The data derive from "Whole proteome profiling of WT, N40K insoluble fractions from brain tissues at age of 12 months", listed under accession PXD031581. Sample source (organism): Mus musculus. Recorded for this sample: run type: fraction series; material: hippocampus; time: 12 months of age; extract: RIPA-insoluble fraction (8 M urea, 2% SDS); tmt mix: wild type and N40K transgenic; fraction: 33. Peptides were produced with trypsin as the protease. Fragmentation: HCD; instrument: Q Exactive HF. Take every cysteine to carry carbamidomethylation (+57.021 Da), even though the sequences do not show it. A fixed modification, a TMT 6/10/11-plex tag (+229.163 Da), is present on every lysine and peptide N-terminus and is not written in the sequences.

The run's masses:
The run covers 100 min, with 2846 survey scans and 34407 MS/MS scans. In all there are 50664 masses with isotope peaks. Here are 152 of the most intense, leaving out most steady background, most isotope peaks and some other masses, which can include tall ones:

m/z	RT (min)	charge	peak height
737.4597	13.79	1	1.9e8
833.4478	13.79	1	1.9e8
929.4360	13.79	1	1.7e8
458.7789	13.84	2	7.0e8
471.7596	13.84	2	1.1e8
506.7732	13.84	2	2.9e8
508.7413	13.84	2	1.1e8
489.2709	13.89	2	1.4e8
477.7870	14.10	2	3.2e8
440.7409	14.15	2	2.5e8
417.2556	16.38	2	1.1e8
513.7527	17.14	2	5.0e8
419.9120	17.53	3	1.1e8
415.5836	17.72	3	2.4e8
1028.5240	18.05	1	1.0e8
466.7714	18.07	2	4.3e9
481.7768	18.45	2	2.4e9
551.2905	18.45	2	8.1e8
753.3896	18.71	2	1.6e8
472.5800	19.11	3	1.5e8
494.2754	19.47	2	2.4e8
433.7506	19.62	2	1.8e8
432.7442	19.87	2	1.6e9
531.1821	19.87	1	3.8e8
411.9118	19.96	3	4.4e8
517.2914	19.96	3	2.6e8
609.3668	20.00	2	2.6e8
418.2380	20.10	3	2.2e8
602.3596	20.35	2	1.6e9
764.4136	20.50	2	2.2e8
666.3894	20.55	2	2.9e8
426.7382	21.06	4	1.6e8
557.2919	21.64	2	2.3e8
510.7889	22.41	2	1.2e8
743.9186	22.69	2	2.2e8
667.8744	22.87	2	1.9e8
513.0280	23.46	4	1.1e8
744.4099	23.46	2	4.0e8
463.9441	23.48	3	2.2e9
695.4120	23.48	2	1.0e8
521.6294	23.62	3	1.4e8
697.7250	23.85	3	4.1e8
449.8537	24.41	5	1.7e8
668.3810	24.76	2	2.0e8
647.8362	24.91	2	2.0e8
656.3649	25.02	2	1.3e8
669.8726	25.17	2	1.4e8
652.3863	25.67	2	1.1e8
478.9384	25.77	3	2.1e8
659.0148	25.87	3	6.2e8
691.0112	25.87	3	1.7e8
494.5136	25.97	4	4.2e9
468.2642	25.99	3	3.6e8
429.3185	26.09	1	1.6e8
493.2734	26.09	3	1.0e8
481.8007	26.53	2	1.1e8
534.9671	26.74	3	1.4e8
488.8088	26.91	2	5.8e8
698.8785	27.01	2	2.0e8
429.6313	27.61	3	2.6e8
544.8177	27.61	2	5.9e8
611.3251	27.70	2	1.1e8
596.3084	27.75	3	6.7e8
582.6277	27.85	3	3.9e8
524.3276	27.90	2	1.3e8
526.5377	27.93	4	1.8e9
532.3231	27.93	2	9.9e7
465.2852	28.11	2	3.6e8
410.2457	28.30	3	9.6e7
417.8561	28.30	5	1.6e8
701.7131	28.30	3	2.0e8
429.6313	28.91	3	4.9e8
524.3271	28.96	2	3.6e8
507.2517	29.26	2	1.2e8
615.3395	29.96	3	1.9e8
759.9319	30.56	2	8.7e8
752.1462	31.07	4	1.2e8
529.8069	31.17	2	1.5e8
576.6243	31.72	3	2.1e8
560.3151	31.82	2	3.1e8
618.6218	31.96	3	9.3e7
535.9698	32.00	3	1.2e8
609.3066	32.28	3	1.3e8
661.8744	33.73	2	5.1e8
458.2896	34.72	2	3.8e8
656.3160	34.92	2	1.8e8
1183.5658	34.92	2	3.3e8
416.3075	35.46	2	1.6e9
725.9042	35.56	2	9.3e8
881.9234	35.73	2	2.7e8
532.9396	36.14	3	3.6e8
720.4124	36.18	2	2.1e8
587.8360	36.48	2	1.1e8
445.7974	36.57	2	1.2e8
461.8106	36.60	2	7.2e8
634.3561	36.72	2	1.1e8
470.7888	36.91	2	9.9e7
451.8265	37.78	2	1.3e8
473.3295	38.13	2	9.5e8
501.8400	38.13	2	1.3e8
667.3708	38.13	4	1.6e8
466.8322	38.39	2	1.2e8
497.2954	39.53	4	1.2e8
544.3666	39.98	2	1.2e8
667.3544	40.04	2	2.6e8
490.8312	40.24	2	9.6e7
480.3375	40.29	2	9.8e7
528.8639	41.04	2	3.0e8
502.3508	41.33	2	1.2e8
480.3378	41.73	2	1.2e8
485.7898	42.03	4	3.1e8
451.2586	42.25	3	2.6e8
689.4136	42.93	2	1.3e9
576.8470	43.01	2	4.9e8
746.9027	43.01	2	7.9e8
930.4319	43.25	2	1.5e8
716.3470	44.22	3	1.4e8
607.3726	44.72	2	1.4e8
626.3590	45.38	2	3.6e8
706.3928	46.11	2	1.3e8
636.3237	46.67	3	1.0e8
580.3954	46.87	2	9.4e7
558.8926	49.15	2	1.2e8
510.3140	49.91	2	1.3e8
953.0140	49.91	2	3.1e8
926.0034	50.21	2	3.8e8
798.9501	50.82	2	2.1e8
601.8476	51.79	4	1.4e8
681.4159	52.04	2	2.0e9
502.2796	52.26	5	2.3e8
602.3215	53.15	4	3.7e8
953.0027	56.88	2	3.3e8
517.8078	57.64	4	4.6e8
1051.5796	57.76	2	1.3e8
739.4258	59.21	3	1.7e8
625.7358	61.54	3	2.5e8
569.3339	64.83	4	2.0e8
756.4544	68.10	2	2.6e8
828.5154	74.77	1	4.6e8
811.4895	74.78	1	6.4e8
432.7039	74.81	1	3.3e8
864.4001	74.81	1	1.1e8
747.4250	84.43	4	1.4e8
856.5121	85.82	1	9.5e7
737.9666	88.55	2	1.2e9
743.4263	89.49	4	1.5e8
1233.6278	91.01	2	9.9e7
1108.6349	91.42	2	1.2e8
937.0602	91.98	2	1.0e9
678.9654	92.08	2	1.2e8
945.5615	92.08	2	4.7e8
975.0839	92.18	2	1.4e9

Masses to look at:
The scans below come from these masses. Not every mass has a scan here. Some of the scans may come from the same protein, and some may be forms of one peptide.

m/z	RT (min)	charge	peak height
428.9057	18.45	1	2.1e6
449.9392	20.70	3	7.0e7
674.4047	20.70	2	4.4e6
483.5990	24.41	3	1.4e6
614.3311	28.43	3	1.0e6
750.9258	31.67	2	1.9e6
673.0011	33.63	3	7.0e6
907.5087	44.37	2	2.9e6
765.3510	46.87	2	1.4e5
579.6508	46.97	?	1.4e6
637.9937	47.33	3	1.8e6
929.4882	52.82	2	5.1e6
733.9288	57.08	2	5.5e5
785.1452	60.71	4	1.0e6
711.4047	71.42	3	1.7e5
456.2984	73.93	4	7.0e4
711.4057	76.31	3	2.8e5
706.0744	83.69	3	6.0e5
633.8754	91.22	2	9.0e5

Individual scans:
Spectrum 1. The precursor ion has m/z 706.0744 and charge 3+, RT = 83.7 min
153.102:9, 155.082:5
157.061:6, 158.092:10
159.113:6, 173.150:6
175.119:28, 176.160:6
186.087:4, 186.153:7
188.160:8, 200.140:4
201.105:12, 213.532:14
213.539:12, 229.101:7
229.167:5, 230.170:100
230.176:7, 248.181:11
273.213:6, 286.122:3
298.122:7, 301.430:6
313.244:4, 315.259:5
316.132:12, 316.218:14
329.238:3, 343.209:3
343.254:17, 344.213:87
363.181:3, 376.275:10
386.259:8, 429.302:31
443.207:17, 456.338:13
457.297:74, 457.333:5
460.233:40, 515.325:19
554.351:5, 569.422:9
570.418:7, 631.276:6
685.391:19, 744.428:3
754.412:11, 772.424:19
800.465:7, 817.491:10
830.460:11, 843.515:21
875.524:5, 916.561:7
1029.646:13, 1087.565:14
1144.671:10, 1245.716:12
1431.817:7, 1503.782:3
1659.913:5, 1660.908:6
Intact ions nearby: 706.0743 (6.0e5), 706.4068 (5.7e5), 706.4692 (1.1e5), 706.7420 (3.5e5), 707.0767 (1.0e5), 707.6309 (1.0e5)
Peak assignments: 175.12 -> y1 +R, 363.18 -> y3 +GM, 460.23 -> y4 +P, 817.49 -> y5 +K, 916.56 -> y6 +V, 1029.65 -> y7 +I, 515.33 -> y7 2+, 1144.67 -> y8 +D, 1245.72 -> y9 +T, 1431.82 -> y11 +SV, 1659.91 -> y13 +PM, 830.46 -> y13 2+, 344.21 -> b1 +N, 457.30 -> b2 +L, 554.35 -> b3 +P, 685.39 -> b4 +M, 772.42 -> b5 +S, 1087.57 -> b8 +VTD, 158.09 -> y1-NH3, 443.21 -> y4-NH3, 800.47 -> y5-NH3, 754.41 -> b5-H2O, 316.22 -> a1, 429.30 -> a2, 744.43 -> a5, 155.08 -> internal PG, 201.11 -> internal PM-CO, 229.10 -> internal PM, 286.12 -> internal PGM, 298.12 -> internal PMS-H2O, 316.13 -> internal PMS, 457.33 -> internal VK, 570.42 -> internal IVK, 631.28 -> internal PMSVTD, 230.17 -> tag ion, 1660.91 -> y13 isotope
Proposed peptide: NLPMSVTDIVKPGMR [0.99]
From: DnaJ homolog subfamily B member 4 (Dnajb4, Q9D832)

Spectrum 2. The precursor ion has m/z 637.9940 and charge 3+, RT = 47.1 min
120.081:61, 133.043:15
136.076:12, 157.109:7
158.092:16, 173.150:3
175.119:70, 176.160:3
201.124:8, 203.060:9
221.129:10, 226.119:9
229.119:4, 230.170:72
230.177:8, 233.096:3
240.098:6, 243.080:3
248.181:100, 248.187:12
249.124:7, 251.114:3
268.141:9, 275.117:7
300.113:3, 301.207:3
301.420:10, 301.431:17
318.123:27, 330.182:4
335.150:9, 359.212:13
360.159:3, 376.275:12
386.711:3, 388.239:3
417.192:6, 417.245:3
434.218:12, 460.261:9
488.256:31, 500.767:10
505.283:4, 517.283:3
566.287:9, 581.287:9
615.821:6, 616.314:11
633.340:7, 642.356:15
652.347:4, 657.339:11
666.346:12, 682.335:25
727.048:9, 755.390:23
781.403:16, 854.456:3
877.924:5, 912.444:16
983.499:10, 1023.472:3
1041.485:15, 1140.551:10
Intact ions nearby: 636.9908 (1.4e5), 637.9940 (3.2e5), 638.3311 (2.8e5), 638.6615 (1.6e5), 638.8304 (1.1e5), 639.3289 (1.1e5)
Peak assignments: 175.12 -> y1 +R, 335.15 -> y2 +C, 434.22 -> y3 +V, 581.29 -> y4 +F, 682.34 -> y5 +T, 781.40 -> y6 +V, 912.44 -> y7 +M, 1041.49 -> y8 +E, 1140.55 -> y9 +V, 359.21 -> b1 +E, 488.26 -> b2 +E, 616.31 -> b3 +Q, 386.71 -> b4 2+ +R, 500.77 -> b6 2+ +VE, 566.29 -> b7 2+ +M, 615.82 -> b8 2+ +V, 666.35 -> b9 2+ +T, 157.11 -> y1-H2O, 158.09 -> y1-NH3, 318.12 -> y2-NH3, 417.19 -> y3-NH3, 1023.47 -> y8-H2O, 755.39 -> b4-NH3, 854.46 -> b5-NH3, 983.50 -> b6-NH3, 657.34 -> b9-H2O 2+, 460.26 -> a2, 201.12 -> internal VT, 221.13 -> internal TF-CO, 229.12 -> internal VE, 249.12 -> internal TF, 360.16 -> internal VEM, 120.08 -> F immonium, 133.04 -> C(cam) immonium, 230.17 -> tag ion
Proposed peptide: EEQRVEMVTFVCR [0.99]
From: General receptor for phosphoinositides 1-associated scaffold protein (Tamalin, Q9JJA9)

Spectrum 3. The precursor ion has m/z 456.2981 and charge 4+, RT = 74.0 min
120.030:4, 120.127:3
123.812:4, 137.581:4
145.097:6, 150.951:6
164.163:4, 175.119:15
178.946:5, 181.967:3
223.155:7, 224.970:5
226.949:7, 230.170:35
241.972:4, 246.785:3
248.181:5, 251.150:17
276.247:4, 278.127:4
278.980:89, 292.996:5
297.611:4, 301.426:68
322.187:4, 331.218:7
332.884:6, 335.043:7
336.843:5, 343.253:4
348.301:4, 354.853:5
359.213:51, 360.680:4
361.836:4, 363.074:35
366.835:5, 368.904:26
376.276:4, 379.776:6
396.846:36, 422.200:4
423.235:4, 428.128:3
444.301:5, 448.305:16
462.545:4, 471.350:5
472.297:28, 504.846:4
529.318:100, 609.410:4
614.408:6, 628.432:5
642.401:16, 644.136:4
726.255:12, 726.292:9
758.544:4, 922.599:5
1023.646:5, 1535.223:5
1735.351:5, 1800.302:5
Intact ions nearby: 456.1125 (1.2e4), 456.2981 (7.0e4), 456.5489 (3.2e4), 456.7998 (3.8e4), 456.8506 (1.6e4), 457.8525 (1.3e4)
Peak assignments: 175.12 -> y1 +R, 758.54 -> y4 +IKL, 379.78 -> y4 2+, 448.31 -> y5 2+ +H, 504.85 -> y6 2+ +L, 359.21 -> b1 +E, 472.30 -> b2 +L, 529.32 -> b3 +G, 642.40 -> b4 +I, 628.43 -> y3-NH3, 331.22 -> a1, 444.30 -> a2, 614.41 -> a4, 322.19 -> internal ALH, 423.24 -> internal TALH, 230.17 -> tag ion
Proposed peptide: ELGITALHIKLR [0.99]
From: Small ribosomal subunit protein uS11 (Rps14, P62264)

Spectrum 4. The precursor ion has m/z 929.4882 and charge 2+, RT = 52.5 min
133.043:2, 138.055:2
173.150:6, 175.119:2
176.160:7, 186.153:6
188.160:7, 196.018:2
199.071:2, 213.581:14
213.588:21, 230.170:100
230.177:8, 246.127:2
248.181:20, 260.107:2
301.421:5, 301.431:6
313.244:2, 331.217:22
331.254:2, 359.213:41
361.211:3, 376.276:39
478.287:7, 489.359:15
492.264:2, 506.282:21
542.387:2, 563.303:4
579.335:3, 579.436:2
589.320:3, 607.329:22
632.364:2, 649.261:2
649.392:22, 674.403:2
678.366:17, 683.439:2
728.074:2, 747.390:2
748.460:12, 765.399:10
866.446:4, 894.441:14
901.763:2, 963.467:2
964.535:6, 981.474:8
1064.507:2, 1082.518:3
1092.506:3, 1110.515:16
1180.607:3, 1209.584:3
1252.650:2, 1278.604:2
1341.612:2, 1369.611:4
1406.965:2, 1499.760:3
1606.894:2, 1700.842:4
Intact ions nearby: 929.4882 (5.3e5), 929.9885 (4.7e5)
Peak assignments: 376.28 -> y1 +K, 489.36 -> y2 +I, 649.39 -> y3 +C, 748.46 -> y4 +V, 964.54 -> y6 +SE, 1180.61 -> y8 +SE, 1499.76 -> y11 +FTA, 359.21 -> b1 +E, 506.28 -> b2 +F, 607.33 -> b3 +T, 678.37 -> b4 +A, 765.40 -> b5 +S, 894.44 -> b6 +E, 981.47 -> b7 +S, 1110.52 -> b8 +E, 1209.58 -> b9 +V, 1369.61 -> b10 +C, 632.36 -> y3-NH3, 589.32 -> b3-H2O, 747.39 -> b5-H2O, 963.47 -> b7-H2O, 1092.51 -> b8-H2O, 331.22 -> a1, 478.29 -> a2, 579.34 -> a3, 866.45 -> a6, 1082.52 -> a8, 1341.61 -> a10, 260.11 -> internal VC, 133.04 -> C(cam) immonium, 230.17 -> tag ion
Proposed peptide: EFTASESEVCIK [0.99]
From: Phosphodiesterase (Pde4b, Q8VBU5)

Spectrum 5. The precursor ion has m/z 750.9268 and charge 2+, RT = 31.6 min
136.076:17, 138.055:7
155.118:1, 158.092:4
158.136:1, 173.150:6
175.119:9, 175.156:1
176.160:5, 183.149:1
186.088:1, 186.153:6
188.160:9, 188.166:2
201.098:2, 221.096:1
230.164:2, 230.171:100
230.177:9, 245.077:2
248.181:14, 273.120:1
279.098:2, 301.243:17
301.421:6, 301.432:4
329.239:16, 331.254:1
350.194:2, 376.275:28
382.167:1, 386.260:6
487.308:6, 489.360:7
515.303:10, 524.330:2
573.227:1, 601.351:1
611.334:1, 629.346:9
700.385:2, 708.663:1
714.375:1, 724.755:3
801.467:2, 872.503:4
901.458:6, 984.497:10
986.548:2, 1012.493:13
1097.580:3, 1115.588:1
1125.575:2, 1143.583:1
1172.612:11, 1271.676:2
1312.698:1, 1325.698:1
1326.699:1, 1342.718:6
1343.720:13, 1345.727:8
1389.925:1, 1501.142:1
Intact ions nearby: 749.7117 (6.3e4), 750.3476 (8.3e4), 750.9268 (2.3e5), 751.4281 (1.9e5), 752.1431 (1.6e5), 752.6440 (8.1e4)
Peak assignments: 376.28 -> y1 +K, 489.36 -> y2 +I, 801.47 -> y5 +D[Dehydrated]SQ, 872.50 -> y6 +A, 986.55 -> y7 +N, 1115.59 -> y8 +E, 1172.61 -> y9 +G, 329.24 -> b1 +V, 386.26 -> b2 +G, 515.30 -> b3 +E, 629.35 -> b4 +N, 700.39 -> b5 +A, 1012.49 -> b8 +D[Dehydrated]SQ, 1125.58 -> b9 +I, 1097.58 -> y8-H2O, 611.33 -> b4-H2O, 301.24 -> a1, 487.31 -> a3, 601.35 -> a4, 984.50 -> a8, 230.17 -> tag ion
Proposed peptide: VGENAD[Dehydrated]SQIK [0.65]; else VGENADS[Dehydrated]QIK [0.20]
From: Histone H1.0 (H1-0, P10922)

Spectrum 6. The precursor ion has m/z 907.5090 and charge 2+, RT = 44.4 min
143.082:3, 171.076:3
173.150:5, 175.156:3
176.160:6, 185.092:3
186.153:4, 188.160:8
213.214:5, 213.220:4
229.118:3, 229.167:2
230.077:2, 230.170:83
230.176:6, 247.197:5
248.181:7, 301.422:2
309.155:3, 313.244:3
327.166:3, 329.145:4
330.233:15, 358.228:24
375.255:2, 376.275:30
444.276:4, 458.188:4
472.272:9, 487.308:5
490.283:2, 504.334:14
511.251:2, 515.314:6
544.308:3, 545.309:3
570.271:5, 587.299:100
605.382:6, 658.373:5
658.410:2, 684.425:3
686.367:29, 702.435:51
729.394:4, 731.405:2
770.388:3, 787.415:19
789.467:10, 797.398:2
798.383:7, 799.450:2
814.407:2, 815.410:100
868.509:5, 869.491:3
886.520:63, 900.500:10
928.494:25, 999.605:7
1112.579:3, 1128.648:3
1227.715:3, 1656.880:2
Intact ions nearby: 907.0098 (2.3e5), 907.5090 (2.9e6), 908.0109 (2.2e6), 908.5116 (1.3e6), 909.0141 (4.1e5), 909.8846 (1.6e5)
Peak assignments: 376.28 -> y1 +K, 504.33 -> y2 +Q, 605.38 -> y3 +T, 702.44 -> y4 +P, 789.47 -> y5 +S, 886.52 -> y6 +P, 999.61 -> y7 +I, 1128.65 -> y8 +E, 1227.72 -> y9 +V, 358.23 -> b1 +Q, 472.27 -> b2 +N, 587.30 -> b3 +D, 686.37 -> b4 +V, 815.41 -> b5 +E, 928.49 -> b6 +I, 1112.58 -> b8 +PS, 487.31 -> y2-NH3, 684.43 -> y4-H2O, 868.51 -> y6-H2O, 869.49 -> y6-NH3, 570.27 -> b3-NH3, 797.40 -> b5-H2O, 798.38 -> b5-NH3, 330.23 -> a1, 444.28 -> a2, 658.37 -> a4, 787.42 -> a5, 900.50 -> a6, 185.09 -> internal PS, 229.12 -> internal VE, 230.08 -> internal ND, 309.16 -> internal PTQ-H2O, 327.17 -> internal PTQ, 329.15 -> internal NDV, 458.19 -> internal NDVE, 511.25 -> internal PSPTQ, 230.17 -> tag ion
Proposed peptide: QNDVEIPSPTQK [0.99]
From: Phosphodiesterase (Pde4b, Q8VBU5)

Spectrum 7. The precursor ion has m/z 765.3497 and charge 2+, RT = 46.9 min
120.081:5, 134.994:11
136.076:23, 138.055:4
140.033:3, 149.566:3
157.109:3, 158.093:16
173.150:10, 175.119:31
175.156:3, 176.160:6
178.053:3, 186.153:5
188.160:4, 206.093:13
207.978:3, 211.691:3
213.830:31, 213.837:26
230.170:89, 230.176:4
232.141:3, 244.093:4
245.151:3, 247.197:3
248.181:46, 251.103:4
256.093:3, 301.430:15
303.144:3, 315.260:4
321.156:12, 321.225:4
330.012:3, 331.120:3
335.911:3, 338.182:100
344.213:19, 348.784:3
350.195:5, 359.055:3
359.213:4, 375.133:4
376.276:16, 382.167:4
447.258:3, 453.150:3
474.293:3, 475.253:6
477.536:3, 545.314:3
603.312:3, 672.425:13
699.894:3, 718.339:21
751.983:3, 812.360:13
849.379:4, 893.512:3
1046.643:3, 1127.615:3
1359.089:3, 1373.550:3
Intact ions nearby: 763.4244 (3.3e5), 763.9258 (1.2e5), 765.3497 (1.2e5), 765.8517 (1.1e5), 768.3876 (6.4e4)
Peak assignments: 175.12 -> y1 +R, 338.18 -> y2 +Y, 812.36 -> y6, 344.21 -> b1 +N, 475.25 -> b2 +M, 603.31 -> b3 +Q, 718.34 -> b4 +D, 849.38 -> b5 +M, 157.11 -> y1-H2O, 158.09 -> y1-NH3, 321.16 -> y2-NH3, 447.26 -> a2, 375.13 -> internal MQD, 136.08 -> Y immonium, 230.17 -> tag ion
Proposed peptide: NMQDMVEDYR [0.99]
From: Keratin, type II cytoskeletal 1 (KRT1, P04264, Homo sapiens) (or a close relative), a common contaminant

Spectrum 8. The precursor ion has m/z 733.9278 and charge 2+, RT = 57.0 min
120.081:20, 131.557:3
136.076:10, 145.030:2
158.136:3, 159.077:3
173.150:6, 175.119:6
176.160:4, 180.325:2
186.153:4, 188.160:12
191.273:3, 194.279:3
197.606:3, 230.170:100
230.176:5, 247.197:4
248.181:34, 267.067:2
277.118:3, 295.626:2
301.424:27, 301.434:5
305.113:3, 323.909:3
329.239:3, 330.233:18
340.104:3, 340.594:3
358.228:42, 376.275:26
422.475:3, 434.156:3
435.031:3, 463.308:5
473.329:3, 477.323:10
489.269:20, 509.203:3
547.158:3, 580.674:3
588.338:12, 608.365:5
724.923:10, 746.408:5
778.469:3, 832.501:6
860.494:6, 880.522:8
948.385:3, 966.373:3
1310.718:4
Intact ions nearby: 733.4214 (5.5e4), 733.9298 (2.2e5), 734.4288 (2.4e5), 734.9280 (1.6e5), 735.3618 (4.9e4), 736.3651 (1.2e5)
Peak assignments: 376.28 -> y1 +K, 477.32 -> y2 +T, 608.37 -> y3 +M, 778.47 -> y5 +GL, 358.23 -> b1 +Q, 489.27 -> b2 +M, 588.34 -> b3 +V, 746.41 -> b5 +TG, 330.23 -> a1, 724.92 -> precursor-H2O 2+, 230.17 -> tag ion
Proposed peptide: QMVTGLMTK [0.99]
From: Mitoguardin 2 (Miga2, Q8BK03)

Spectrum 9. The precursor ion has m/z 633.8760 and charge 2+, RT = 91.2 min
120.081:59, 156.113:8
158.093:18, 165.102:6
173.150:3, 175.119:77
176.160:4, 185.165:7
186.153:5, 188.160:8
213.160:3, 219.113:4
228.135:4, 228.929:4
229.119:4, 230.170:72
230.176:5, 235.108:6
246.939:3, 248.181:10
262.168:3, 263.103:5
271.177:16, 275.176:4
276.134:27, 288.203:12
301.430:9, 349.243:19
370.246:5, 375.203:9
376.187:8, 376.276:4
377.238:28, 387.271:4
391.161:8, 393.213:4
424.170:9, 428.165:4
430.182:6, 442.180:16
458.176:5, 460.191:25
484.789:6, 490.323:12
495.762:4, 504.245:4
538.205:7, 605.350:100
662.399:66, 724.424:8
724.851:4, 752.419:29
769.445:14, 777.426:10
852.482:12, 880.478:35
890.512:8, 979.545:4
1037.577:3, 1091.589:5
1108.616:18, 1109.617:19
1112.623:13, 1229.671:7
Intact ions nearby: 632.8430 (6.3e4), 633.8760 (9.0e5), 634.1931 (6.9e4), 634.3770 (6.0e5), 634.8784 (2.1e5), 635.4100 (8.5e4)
Peak assignments: 175.12 -> y1 +R, 288.20 -> y2 +L, 387.27 -> y3 +V, 662.40 -> y5 +FQ, 777.43 -> y6 +D, 890.51 -> y7 +L, 377.24 -> b1 +F, 490.32 -> b2 +L, 605.35 -> b3 +D, 752.42 -> b4 +F, 880.48 -> b5 +Q, 979.55 -> b6 +V, 158.09 -> y1-NH3, 271.18 -> y2-NH3, 370.25 -> y3-NH3, 349.24 -> a1, 724.42 -> a4, 852.48 -> a5, 185.17 -> internal VL-CO, 213.16 -> internal VL, 228.14 -> internal QV, 229.12 -> internal LD, 235.11 -> internal DF-CO, 263.10 -> internal DF, 276.13 -> internal FQ, 375.20 -> internal FQV, 376.19 -> internal LDF, 391.16 -> internal DFQ, 504.25 -> internal LDFQ, 120.08 -> F immonium, 230.17 -> tag ion
Proposed peptide: FLDFQVLR [0.99]
From: Melanoma-associated antigen E1 (Magee1, Q6PCZ4)

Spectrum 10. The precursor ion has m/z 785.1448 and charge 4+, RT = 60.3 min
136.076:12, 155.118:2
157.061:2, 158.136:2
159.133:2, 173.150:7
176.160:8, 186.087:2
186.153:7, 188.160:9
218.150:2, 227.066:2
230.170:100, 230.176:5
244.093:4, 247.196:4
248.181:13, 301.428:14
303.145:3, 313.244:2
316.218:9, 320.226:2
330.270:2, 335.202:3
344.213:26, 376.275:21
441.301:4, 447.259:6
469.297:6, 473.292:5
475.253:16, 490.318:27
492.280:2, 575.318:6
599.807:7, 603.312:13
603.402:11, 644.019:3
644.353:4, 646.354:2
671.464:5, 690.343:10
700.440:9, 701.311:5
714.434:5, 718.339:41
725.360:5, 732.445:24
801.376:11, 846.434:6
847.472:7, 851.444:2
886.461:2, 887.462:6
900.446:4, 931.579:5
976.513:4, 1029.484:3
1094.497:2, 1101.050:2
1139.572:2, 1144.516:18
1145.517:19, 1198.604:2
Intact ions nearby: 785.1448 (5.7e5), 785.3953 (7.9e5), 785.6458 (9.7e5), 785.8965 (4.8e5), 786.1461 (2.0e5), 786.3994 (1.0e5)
Against scan 7, the neutral mass is about 1607.87 Da heavier. Recurring here: scan 7's b1, b2, b3 and b4.
Peak assignments: 376.28 -> y1 +K, 490.32 -> y2 +N, 603.40 -> y3 +I, 732.45 -> y4 +E, 847.47 -> y5 +D, 976.51 -> y6 +E, 1139.57 -> y7 +Y, 644.02 -> y11 3+, 344.21 -> b1 +N, 475.25 -> b2 +M, 603.31 -> b3 +Q, 718.34 -> b4 +D, 473.29 -> y2-NH3, 714.43 -> y4-H2O, 701.31 -> b4-NH3, 801.38 -> b5-CH4SO, 900.45 -> b6-CH4SO, 1029.48 -> b7-CH4SO, 1144.52 -> b8-CH4SO, 316.22 -> a1, 447.26 -> a2, 575.32 -> a3, 690.34 -> a4, 244.09 -> internal QD, 136.08 -> Y immonium, 230.17 -> tag ion, 644.35 -> y11 3+ isotope, 1145.52 -> b8-CH4SO isotope
Proposed peptide: NMQDM[Oxidation]VEDYRNKYEDEINK [0.99]
From: Keratin, type II cytoskeletal 1 (KRT1, P04264, Homo sapiens) (or a close relative), a common contaminant

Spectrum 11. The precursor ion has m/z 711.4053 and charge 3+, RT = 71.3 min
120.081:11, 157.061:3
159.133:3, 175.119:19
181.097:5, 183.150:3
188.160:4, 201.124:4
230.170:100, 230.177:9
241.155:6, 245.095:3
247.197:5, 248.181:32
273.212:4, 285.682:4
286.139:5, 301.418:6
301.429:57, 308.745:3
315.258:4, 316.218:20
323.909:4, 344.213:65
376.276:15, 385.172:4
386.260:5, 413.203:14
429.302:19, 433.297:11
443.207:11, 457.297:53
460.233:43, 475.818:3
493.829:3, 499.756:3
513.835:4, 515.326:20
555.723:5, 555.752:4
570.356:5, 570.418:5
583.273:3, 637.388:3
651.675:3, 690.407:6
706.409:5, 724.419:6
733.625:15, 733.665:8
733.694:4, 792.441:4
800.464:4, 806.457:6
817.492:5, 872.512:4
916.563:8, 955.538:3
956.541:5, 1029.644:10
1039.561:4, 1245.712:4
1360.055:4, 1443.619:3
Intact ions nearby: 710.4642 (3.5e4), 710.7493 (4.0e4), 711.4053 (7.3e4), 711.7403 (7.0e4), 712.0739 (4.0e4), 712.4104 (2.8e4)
Compared with scan 1, the neutral mass is about 15.99 Da heavier. The peaks in common include scan 1's b2, y1, y4, y5, y6, y7, y7 2+ and y9.
Peak assignments: 175.12 -> y1 +R, 460.23 -> y4 +PGM, 817.49 -> y5 +K, 916.56 -> y6 +V, 1029.64 -> y7 +I, 515.33 -> y7 2+, 1245.71 -> y9 +TD, 344.21 -> b1 +N, 457.30 -> b2 +L, 443.21 -> y4-NH3, 800.46 -> y5-NH3, 637.39 -> b4-CH4SO, 724.42 -> b5-CH4SO, 1039.56 -> b8-CH4SO, 316.22 -> a1, 429.30 -> a2, 570.42 -> internal IVK, 230.17 -> tag ion
Proposed peptide: NLPM[Oxidation]SVTDIVKPGMR [0.99]
From: DnaJ homolog subfamily B member 4 (Dnajb4, Q9D832)

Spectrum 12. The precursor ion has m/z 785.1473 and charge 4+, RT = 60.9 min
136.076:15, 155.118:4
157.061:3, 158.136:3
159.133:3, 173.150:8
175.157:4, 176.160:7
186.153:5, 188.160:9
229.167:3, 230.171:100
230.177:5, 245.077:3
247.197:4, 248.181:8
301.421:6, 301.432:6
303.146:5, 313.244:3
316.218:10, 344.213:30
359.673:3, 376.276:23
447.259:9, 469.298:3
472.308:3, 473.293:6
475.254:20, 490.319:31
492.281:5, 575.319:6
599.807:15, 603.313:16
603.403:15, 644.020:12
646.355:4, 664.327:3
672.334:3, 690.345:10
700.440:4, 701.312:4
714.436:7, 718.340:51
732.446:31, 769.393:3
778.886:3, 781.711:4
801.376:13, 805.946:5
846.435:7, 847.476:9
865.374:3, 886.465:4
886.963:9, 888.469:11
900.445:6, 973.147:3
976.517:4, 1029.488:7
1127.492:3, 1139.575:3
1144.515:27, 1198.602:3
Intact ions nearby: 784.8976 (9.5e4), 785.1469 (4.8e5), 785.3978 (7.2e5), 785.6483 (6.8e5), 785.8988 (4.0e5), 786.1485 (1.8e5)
Same precursor as scan 10. Shared peaks include that scan's y1, y2, y3, y4, y5, y6, y7 and y11 3+.
Peak assignments: 376.28 -> y1 +K, 490.32 -> y2 +N, 603.40 -> y3 +I, 732.45 -> y4 +E, 847.48 -> y5 +D, 976.52 -> y6 +E, 1139.58 -> y7 +Y, 805.95 -> y9 2+ +NK, 644.02 -> y11 3+ +YR, 344.21 -> b1 +N, 475.25 -> b2 +M, 603.31 -> b3 +Q, 718.34 -> b4 +D, 865.37 -> b5 +M[Oxidation], 472.31 -> y2-H2O, 473.29 -> y2-NH3, 714.44 -> y4-H2O, 701.31 -> b4-NH3, 801.38 -> b5-CH4SO, 900.45 -> b6-CH4SO, 1029.49 -> b7-CH4SO, 1144.52 -> b8-CH4SO, 316.22 -> a1, 447.26 -> a2, 575.32 -> a3, 690.35 -> a4, 245.08 -> internal ED, 136.08 -> Y immonium, 230.17 -> tag ion
Proposed peptide: NMQDM[Oxidation]VEDYRNKYEDEINK [0.99]
From: Keratin, type II cytoskeletal 1 (KRT1, P04264, Homo sapiens) (or a close relative), a common contaminant

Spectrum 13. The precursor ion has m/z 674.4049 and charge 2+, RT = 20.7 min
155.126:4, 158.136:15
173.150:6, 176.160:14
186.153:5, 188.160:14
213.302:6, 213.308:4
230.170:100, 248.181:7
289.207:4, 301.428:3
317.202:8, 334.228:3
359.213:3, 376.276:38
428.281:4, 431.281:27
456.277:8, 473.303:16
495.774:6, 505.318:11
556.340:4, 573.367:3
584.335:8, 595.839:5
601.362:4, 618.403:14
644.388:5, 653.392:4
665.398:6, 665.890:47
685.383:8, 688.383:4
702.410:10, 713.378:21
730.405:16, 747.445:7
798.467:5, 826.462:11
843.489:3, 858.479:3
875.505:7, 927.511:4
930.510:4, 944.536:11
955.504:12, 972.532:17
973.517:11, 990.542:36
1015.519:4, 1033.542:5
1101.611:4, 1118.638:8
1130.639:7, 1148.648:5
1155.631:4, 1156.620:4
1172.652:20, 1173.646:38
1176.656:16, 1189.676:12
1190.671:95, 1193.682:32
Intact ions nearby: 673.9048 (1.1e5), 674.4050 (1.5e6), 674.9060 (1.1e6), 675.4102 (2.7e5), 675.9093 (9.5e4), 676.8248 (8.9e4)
Peak assignments: 376.28 -> y1 +K, 505.32 -> y2 +E, 618.40 -> y3 +L, 747.45 -> y4 +E, 875.51 -> y5 +Q, 317.20 -> b1 +S, 473.30 -> b2 +R, 601.36 -> b3 +Q, 730.41 -> b4 +E, 843.49 -> b5 +L, 972.53 -> b6 +E, 858.48 -> y5-NH3, 456.28 -> b2-NH3, 584.34 -> b3-NH3, 713.38 -> b4-NH3, 826.46 -> b5-NH3, 955.50 -> b6-NH3, 289.21 -> a1, 573.37 -> a3, 702.41 -> a4, 944.54 -> a6, 665.40 -> precursor-H2O 2+, 665.89 -> precursor-NH3 2+, 230.17 -> tag ion
Proposed peptide: SRQELEK [0.99]
From: Myosin-11 (Myh11, O08638)

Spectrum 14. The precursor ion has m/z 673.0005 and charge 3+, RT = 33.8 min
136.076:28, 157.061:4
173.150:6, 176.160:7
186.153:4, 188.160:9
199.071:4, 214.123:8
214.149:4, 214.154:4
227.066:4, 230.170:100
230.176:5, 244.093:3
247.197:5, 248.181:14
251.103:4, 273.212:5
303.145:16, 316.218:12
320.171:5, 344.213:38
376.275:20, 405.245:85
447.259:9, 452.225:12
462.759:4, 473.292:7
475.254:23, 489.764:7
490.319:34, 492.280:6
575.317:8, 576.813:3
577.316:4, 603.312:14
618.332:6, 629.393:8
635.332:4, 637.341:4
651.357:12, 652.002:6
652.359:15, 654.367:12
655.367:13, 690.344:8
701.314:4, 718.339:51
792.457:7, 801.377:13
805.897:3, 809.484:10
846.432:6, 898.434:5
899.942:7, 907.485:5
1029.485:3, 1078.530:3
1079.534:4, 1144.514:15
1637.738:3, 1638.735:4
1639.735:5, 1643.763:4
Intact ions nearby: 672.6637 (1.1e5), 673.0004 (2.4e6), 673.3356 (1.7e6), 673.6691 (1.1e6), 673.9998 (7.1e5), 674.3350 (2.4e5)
Against scan 10, the neutral mass is about 1120.57 Da lighter. Shared peaks include scan 10's b1, b2, b3, b4, y1 and y2.
Peak assignments: 376.28 -> y1 +K, 490.32 -> y2 +N, 809.48 -> y4 +YR, 405.25 -> y4 2+, 462.76 -> y5 2+ +D, 576.81 -> y7 2+ +VE, 344.21 -> b1 +N, 475.25 -> b2 +M, 603.31 -> b3 +Q, 718.34 -> b4 +D, 473.29 -> y2-NH3, 629.39 -> y3-NH3, 792.46 -> y4-NH3, 907.49 -> y5-NH3, 701.31 -> b4-NH3, 801.38 -> b5-CH4SO, 1029.49 -> b7-CH4SO, 1144.51 -> b8-CH4SO, 316.22 -> a1, 447.26 -> a2, 575.32 -> a3, 690.34 -> a4, 244.09 -> internal QD, 320.17 -> internal YR, 136.08 -> Y immonium, 230.17 -> tag ion, 577.32 -> y7 2+ isotope
Proposed peptide: NMQDM[Oxidation]VEDYRNK [0.99]
From: Keratin, type II cytoskeletal 1 (KRT1, P04264, Homo sapiens) (or a close relative), a common contaminant

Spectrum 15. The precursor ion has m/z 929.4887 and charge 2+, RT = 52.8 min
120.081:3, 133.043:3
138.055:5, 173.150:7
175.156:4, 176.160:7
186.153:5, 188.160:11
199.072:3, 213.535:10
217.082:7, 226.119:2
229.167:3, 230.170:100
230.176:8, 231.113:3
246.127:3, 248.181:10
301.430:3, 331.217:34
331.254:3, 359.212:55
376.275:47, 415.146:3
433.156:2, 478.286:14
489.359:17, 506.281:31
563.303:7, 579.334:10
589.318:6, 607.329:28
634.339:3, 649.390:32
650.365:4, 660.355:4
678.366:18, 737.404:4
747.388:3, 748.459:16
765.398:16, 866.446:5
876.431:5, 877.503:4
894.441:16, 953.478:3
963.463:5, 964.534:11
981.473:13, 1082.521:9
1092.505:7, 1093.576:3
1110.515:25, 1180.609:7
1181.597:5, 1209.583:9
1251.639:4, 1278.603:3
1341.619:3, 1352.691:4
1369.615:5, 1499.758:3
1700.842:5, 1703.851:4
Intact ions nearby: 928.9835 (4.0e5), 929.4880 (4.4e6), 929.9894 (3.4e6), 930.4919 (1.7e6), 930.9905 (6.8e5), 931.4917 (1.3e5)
Same precursor as scan 4 and at about the same time. Shared peaks include that scan's b10, y1, y2, y3, y4, y6, y8 and y11.
Peak assignments: 376.28 -> y1 +K, 489.36 -> y2 +I, 649.39 -> y3 +C, 748.46 -> y4 +V, 877.50 -> y5 +E, 964.53 -> y6 +S, 1093.58 -> y7 +E, 1180.61 -> y8 +S, 1251.64 -> y9 +A, 1352.69 -> y10 +T, 1499.76 -> y11 +F, 359.21 -> b1 +E, 506.28 -> b2 +F, 607.33 -> b3 +T, 678.37 -> b4 +A, 765.40 -> b5 +S, 894.44 -> b6 +E, 981.47 -> b7 +S, 1110.52 -> b8 +E, 1209.58 -> b9 +V, 1369.62 -> b10 +C, 589.32 -> b3-H2O, 660.36 -> b4-H2O, 747.39 -> b5-H2O, 876.43 -> b6-H2O, 963.46 -> b7-H2O, 1092.51 -> b8-H2O, 331.22 -> a1, 478.29 -> a2, 579.33 -> a3, 737.40 -> a5, 866.45 -> a6, 953.48 -> a7, 1082.52 -> a8, 1341.62 -> a10, 199.07 -> internal SE-H2O, 217.08 -> internal SE, 433.16 -> internal SESE, 120.08 -> F immonium, 133.04 -> C(cam) immonium, 230.17 -> tag ion
Proposed peptide: EFTASESEVCIK [0.99]
From: Phosphodiesterase (Pde4b, Q8VBU5)

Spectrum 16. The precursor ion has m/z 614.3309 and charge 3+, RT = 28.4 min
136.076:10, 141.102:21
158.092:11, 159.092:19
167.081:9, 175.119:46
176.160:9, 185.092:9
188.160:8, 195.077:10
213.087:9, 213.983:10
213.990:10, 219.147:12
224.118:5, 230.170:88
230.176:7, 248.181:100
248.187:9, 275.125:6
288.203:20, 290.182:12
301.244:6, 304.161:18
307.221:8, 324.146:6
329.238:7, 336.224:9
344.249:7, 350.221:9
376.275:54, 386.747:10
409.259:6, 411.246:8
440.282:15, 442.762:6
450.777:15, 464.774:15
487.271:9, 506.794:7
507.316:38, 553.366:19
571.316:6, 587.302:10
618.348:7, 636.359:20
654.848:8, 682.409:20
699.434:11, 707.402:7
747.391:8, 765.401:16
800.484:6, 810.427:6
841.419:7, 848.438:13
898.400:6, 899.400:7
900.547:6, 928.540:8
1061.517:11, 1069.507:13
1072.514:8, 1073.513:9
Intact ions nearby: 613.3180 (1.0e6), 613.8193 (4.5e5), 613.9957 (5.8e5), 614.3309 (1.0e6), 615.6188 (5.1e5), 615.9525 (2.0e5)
Peak assignments: 376.28 -> y1 +K, 507.32 -> y2 +M, 636.36 -> y3 +E, 765.40 -> y4 +E, 699.43 -> b4, 350.22 -> b4 2+, 800.48 -> b5 +T, 928.54 -> b6 +Q, 464.77 -> b6 2+, 618.35 -> y3-H2O, 747.39 -> y4-H2O, 848.44 -> y5-CH4SO, 440.28 -> b2-NH3, 553.37 -> b3-NH3, 682.41 -> b4-NH3, 900.55 -> a6, 230.17 -> tag ion
Proposed peptide: RALETQM[Oxidation]EEMK with an M+1 precursor [0.99]
From: Myosin-11 (Myh11, O08638)

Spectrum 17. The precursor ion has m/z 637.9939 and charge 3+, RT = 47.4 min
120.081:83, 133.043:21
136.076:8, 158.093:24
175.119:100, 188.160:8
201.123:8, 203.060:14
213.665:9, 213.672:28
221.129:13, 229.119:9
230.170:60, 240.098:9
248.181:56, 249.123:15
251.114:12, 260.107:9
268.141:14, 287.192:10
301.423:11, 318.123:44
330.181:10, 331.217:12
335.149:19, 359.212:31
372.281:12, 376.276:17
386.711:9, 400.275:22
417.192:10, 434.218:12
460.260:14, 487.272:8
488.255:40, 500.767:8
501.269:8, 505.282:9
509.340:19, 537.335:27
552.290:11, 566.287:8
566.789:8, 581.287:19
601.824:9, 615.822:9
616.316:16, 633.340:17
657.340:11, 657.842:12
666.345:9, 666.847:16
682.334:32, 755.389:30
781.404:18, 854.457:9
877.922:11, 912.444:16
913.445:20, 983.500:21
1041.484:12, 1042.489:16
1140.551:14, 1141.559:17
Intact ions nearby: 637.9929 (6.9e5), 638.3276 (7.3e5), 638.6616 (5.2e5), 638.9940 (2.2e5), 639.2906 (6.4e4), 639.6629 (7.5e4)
The same precursor as scan 2 and at about the same time. The peaks in common include scan 2's y2, y3, y4, y5, y6, y7, y8 and y9.
Peak assignments: 175.12 -> y1 +R, 335.15 -> y2 +C, 434.22 -> y3 +V, 581.29 -> y4 +F, 682.33 -> y5 +T, 781.40 -> y6 +V, 912.44 -> y7 +M, 1041.48 -> y8 +E, 1140.55 -> y9 +V, 359.21 -> b1 +E, 488.26 -> b2 +E, 616.32 -> b3 +Q, 386.71 -> b4 2+ +R, 500.77 -> b6 2+ +VE, 566.29 -> b7 2+ +M, 615.82 -> b8 2+ +V, 666.35 -> b9 2+ +T, 158.09 -> y1-NH3, 318.12 -> y2-NH3, 417.19 -> y3-NH3, 755.39 -> b4-NH3, 854.46 -> b5-NH3, 983.50 -> b6-NH3, 657.34 -> b9-H2O 2+, 331.22 -> a1, 460.26 -> a2, 201.12 -> internal VT, 221.13 -> internal TF-CO, 229.12 -> internal VE, 249.12 -> internal TF, 260.11 -> internal VC, 120.08 -> F immonium, 133.04 -> C(cam) immonium, 230.17 -> tag ion, 501.27 -> b6 2+ isotope, 566.79 -> b7 2+ isotope, 657.84 -> b9-H2O 2+ isotope, 1141.56 -> y9 isotope
Proposed peptide: EEQRVEMVTFVCR [0.99]
From: General receptor for phosphoinositides 1-associated scaffold protein (Tamalin, Q9JJA9)

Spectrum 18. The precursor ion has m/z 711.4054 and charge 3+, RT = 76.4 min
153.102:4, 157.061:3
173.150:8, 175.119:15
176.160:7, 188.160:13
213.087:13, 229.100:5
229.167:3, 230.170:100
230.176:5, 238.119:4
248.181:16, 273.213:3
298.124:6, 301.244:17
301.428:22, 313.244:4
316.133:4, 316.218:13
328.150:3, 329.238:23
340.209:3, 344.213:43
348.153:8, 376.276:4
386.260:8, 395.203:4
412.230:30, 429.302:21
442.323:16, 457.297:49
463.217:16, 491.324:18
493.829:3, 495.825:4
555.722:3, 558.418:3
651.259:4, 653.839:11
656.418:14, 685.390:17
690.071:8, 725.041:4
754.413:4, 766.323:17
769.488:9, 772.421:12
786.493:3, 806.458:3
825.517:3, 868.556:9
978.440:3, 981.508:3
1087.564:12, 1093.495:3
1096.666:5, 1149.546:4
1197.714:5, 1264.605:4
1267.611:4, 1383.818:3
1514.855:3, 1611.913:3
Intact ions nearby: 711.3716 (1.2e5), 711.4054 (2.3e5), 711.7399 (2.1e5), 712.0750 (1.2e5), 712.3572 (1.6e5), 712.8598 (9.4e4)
The same precursor as scan 11, but 5 min later. A modification may sit on another residue here, which would move the fragments between the two sites. Recurring here: that scan's b1, b2 and y1.
Peak assignments: 175.12 -> y1 +R, 344.21 -> b1 +N, 457.30 -> b2 +L, 685.39 -> b4 +PM, 772.42 -> b5 +S, 1087.56 -> b8 +VTD, 412.23 -> y4-CH4SO, 769.49 -> y5-CH4SO, 868.56 -> y6-CH4SO, 1096.67 -> y8-CH4SO, 1197.71 -> y9-CH4SO, 1383.82 -> y11-CH4SO, 1514.86 -> y12-CH4SO, 1611.91 -> y13-CH4SO, 754.41 -> b5-H2O, 316.22 -> a1, 429.30 -> a2, 690.07 -> precursor-CH4SO 3+, 298.12 -> internal PMS-H2O, 316.13 -> internal PMS, 230.17 -> tag ion
Proposed peptide: NLPMSVTDIVKPGM[Oxidation]R [0.90]
From: DnaJ homolog subfamily B member 4 (Dnajb4, Q9D832)

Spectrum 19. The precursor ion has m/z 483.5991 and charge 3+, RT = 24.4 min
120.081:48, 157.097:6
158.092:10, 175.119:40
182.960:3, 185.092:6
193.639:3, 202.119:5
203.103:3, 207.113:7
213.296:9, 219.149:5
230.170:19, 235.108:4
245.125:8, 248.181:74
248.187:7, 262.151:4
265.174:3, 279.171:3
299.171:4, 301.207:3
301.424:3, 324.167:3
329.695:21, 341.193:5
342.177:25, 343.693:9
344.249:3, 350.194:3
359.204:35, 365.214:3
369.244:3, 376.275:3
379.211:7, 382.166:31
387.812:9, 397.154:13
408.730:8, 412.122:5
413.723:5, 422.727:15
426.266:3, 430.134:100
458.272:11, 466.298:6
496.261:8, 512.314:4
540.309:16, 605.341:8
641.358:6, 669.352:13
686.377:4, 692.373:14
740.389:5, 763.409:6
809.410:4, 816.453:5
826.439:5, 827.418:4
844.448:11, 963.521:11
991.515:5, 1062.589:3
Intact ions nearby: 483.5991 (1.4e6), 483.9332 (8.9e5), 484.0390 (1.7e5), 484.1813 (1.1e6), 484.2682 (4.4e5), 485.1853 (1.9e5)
Peak assignments: 175.12 -> y1 +R, 262.15 -> y2 +S, 359.20 -> y3 +P, 458.27 -> y4 +V, 605.34 -> y5 +F, 692.37 -> y6 +S, 763.41 -> y7 +A, 193.64 -> b1 2+ +R, 279.17 -> b3 2+ +GN, 686.38 -> b4 +E, 343.69 -> b4 2+, 379.21 -> b5 2+ +A, 844.45 -> b6 +S, 422.73 -> b6 2+, 991.52 -> b7 +F, 496.26 -> b7 2+, 158.09 -> y1-NH3, 245.13 -> y2-NH3, 341.19 -> y3-H2O, 342.18 -> y3-NH3, 426.27 -> b2-NH3, 540.31 -> b3-NH3, 669.35 -> b4-NH3, 740.39 -> b5-NH3, 826.44 -> b6-H2O, 827.42 -> b6-NH3, 413.72 -> b6-H2O 2+, 816.45 -> a6, 963.52 -> a7, 157.10 -> internal PS-CO, 185.09 -> internal PS, 207.11 -> internal SF-CO, 235.11 -> internal SF, 120.08 -> F immonium, 230.17 -> tag ion
Proposed peptide: RGNEASFVPSR [0.99]
From: Myosin-11 (Myh11, O08638)

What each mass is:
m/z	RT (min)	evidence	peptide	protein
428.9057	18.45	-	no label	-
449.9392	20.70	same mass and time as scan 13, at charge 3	SRQELEK	Myh11
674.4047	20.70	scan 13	SRQELEK	Myh11
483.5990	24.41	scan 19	RGNEASFVPSR	Myh11
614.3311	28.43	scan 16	RALETQM[Oxidation]EEMK with an M+1 precursor	Myh11
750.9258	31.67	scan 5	VGENAD[Dehydrated]SQIK (site uncertain)	H1-0
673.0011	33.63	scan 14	NMQDM[Oxidation]VEDYRNK	KRT1 of Homo sapiens (or a close relative), a contaminant
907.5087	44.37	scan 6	QNDVEIPSPTQK	Pde4b
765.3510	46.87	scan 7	NMQDMVEDYR	KRT1 of Homo sapiens (or a close relative), a contaminant
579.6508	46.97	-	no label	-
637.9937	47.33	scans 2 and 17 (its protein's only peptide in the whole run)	EEQRVEMVTFVCR	Tamalin (rests on one peptide)
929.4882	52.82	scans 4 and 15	EFTASESEVCIK	Pde4b
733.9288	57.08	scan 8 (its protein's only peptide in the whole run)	QMVTGLMTK	Miga2 (rests on one peptide)
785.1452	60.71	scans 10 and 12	NMQDM[Oxidation]VEDYRNKYEDEINK	KRT1 of Homo sapiens (or a close relative), a contaminant
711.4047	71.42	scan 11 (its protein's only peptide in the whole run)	NLPM[Oxidation]SVTDIVKPGMR	Dnajb4 (rests on one peptide)
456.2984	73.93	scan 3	ELGITALHIKLR	Rps14
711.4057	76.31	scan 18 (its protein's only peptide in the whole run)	NLPMSVTDIVKPGM[Oxidation]R	Dnajb4 (rests on one peptide)
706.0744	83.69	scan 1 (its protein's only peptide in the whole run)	NLPMSVTDIVKPGMR	Dnajb4 (rests on one peptide)
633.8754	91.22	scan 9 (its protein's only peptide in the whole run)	FLDFQVLR	Magee1 (rests on one peptide)

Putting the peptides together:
- Scans 4, 6 and 15: 2 peptides of Phosphodiesterase (Pde4b, Q8VBU5). These scans cover residues 9-20 and 268-279 of its 721 residues.
- Scans 7, 10, 12 and 14: 3 peptides of Keratin, type II cytoskeletal 1 (KRT1, P04264, Homo sapiens), a common contaminant. These scans cover residues 258-276 of its 644 residues.
- Scans 13, 16 and 19: 3 peptides of Myosin-11 (Myh11, O08638). These scans cover residues 1049-1055, 1535-1545 and 1930-1940 of its 1972 residues.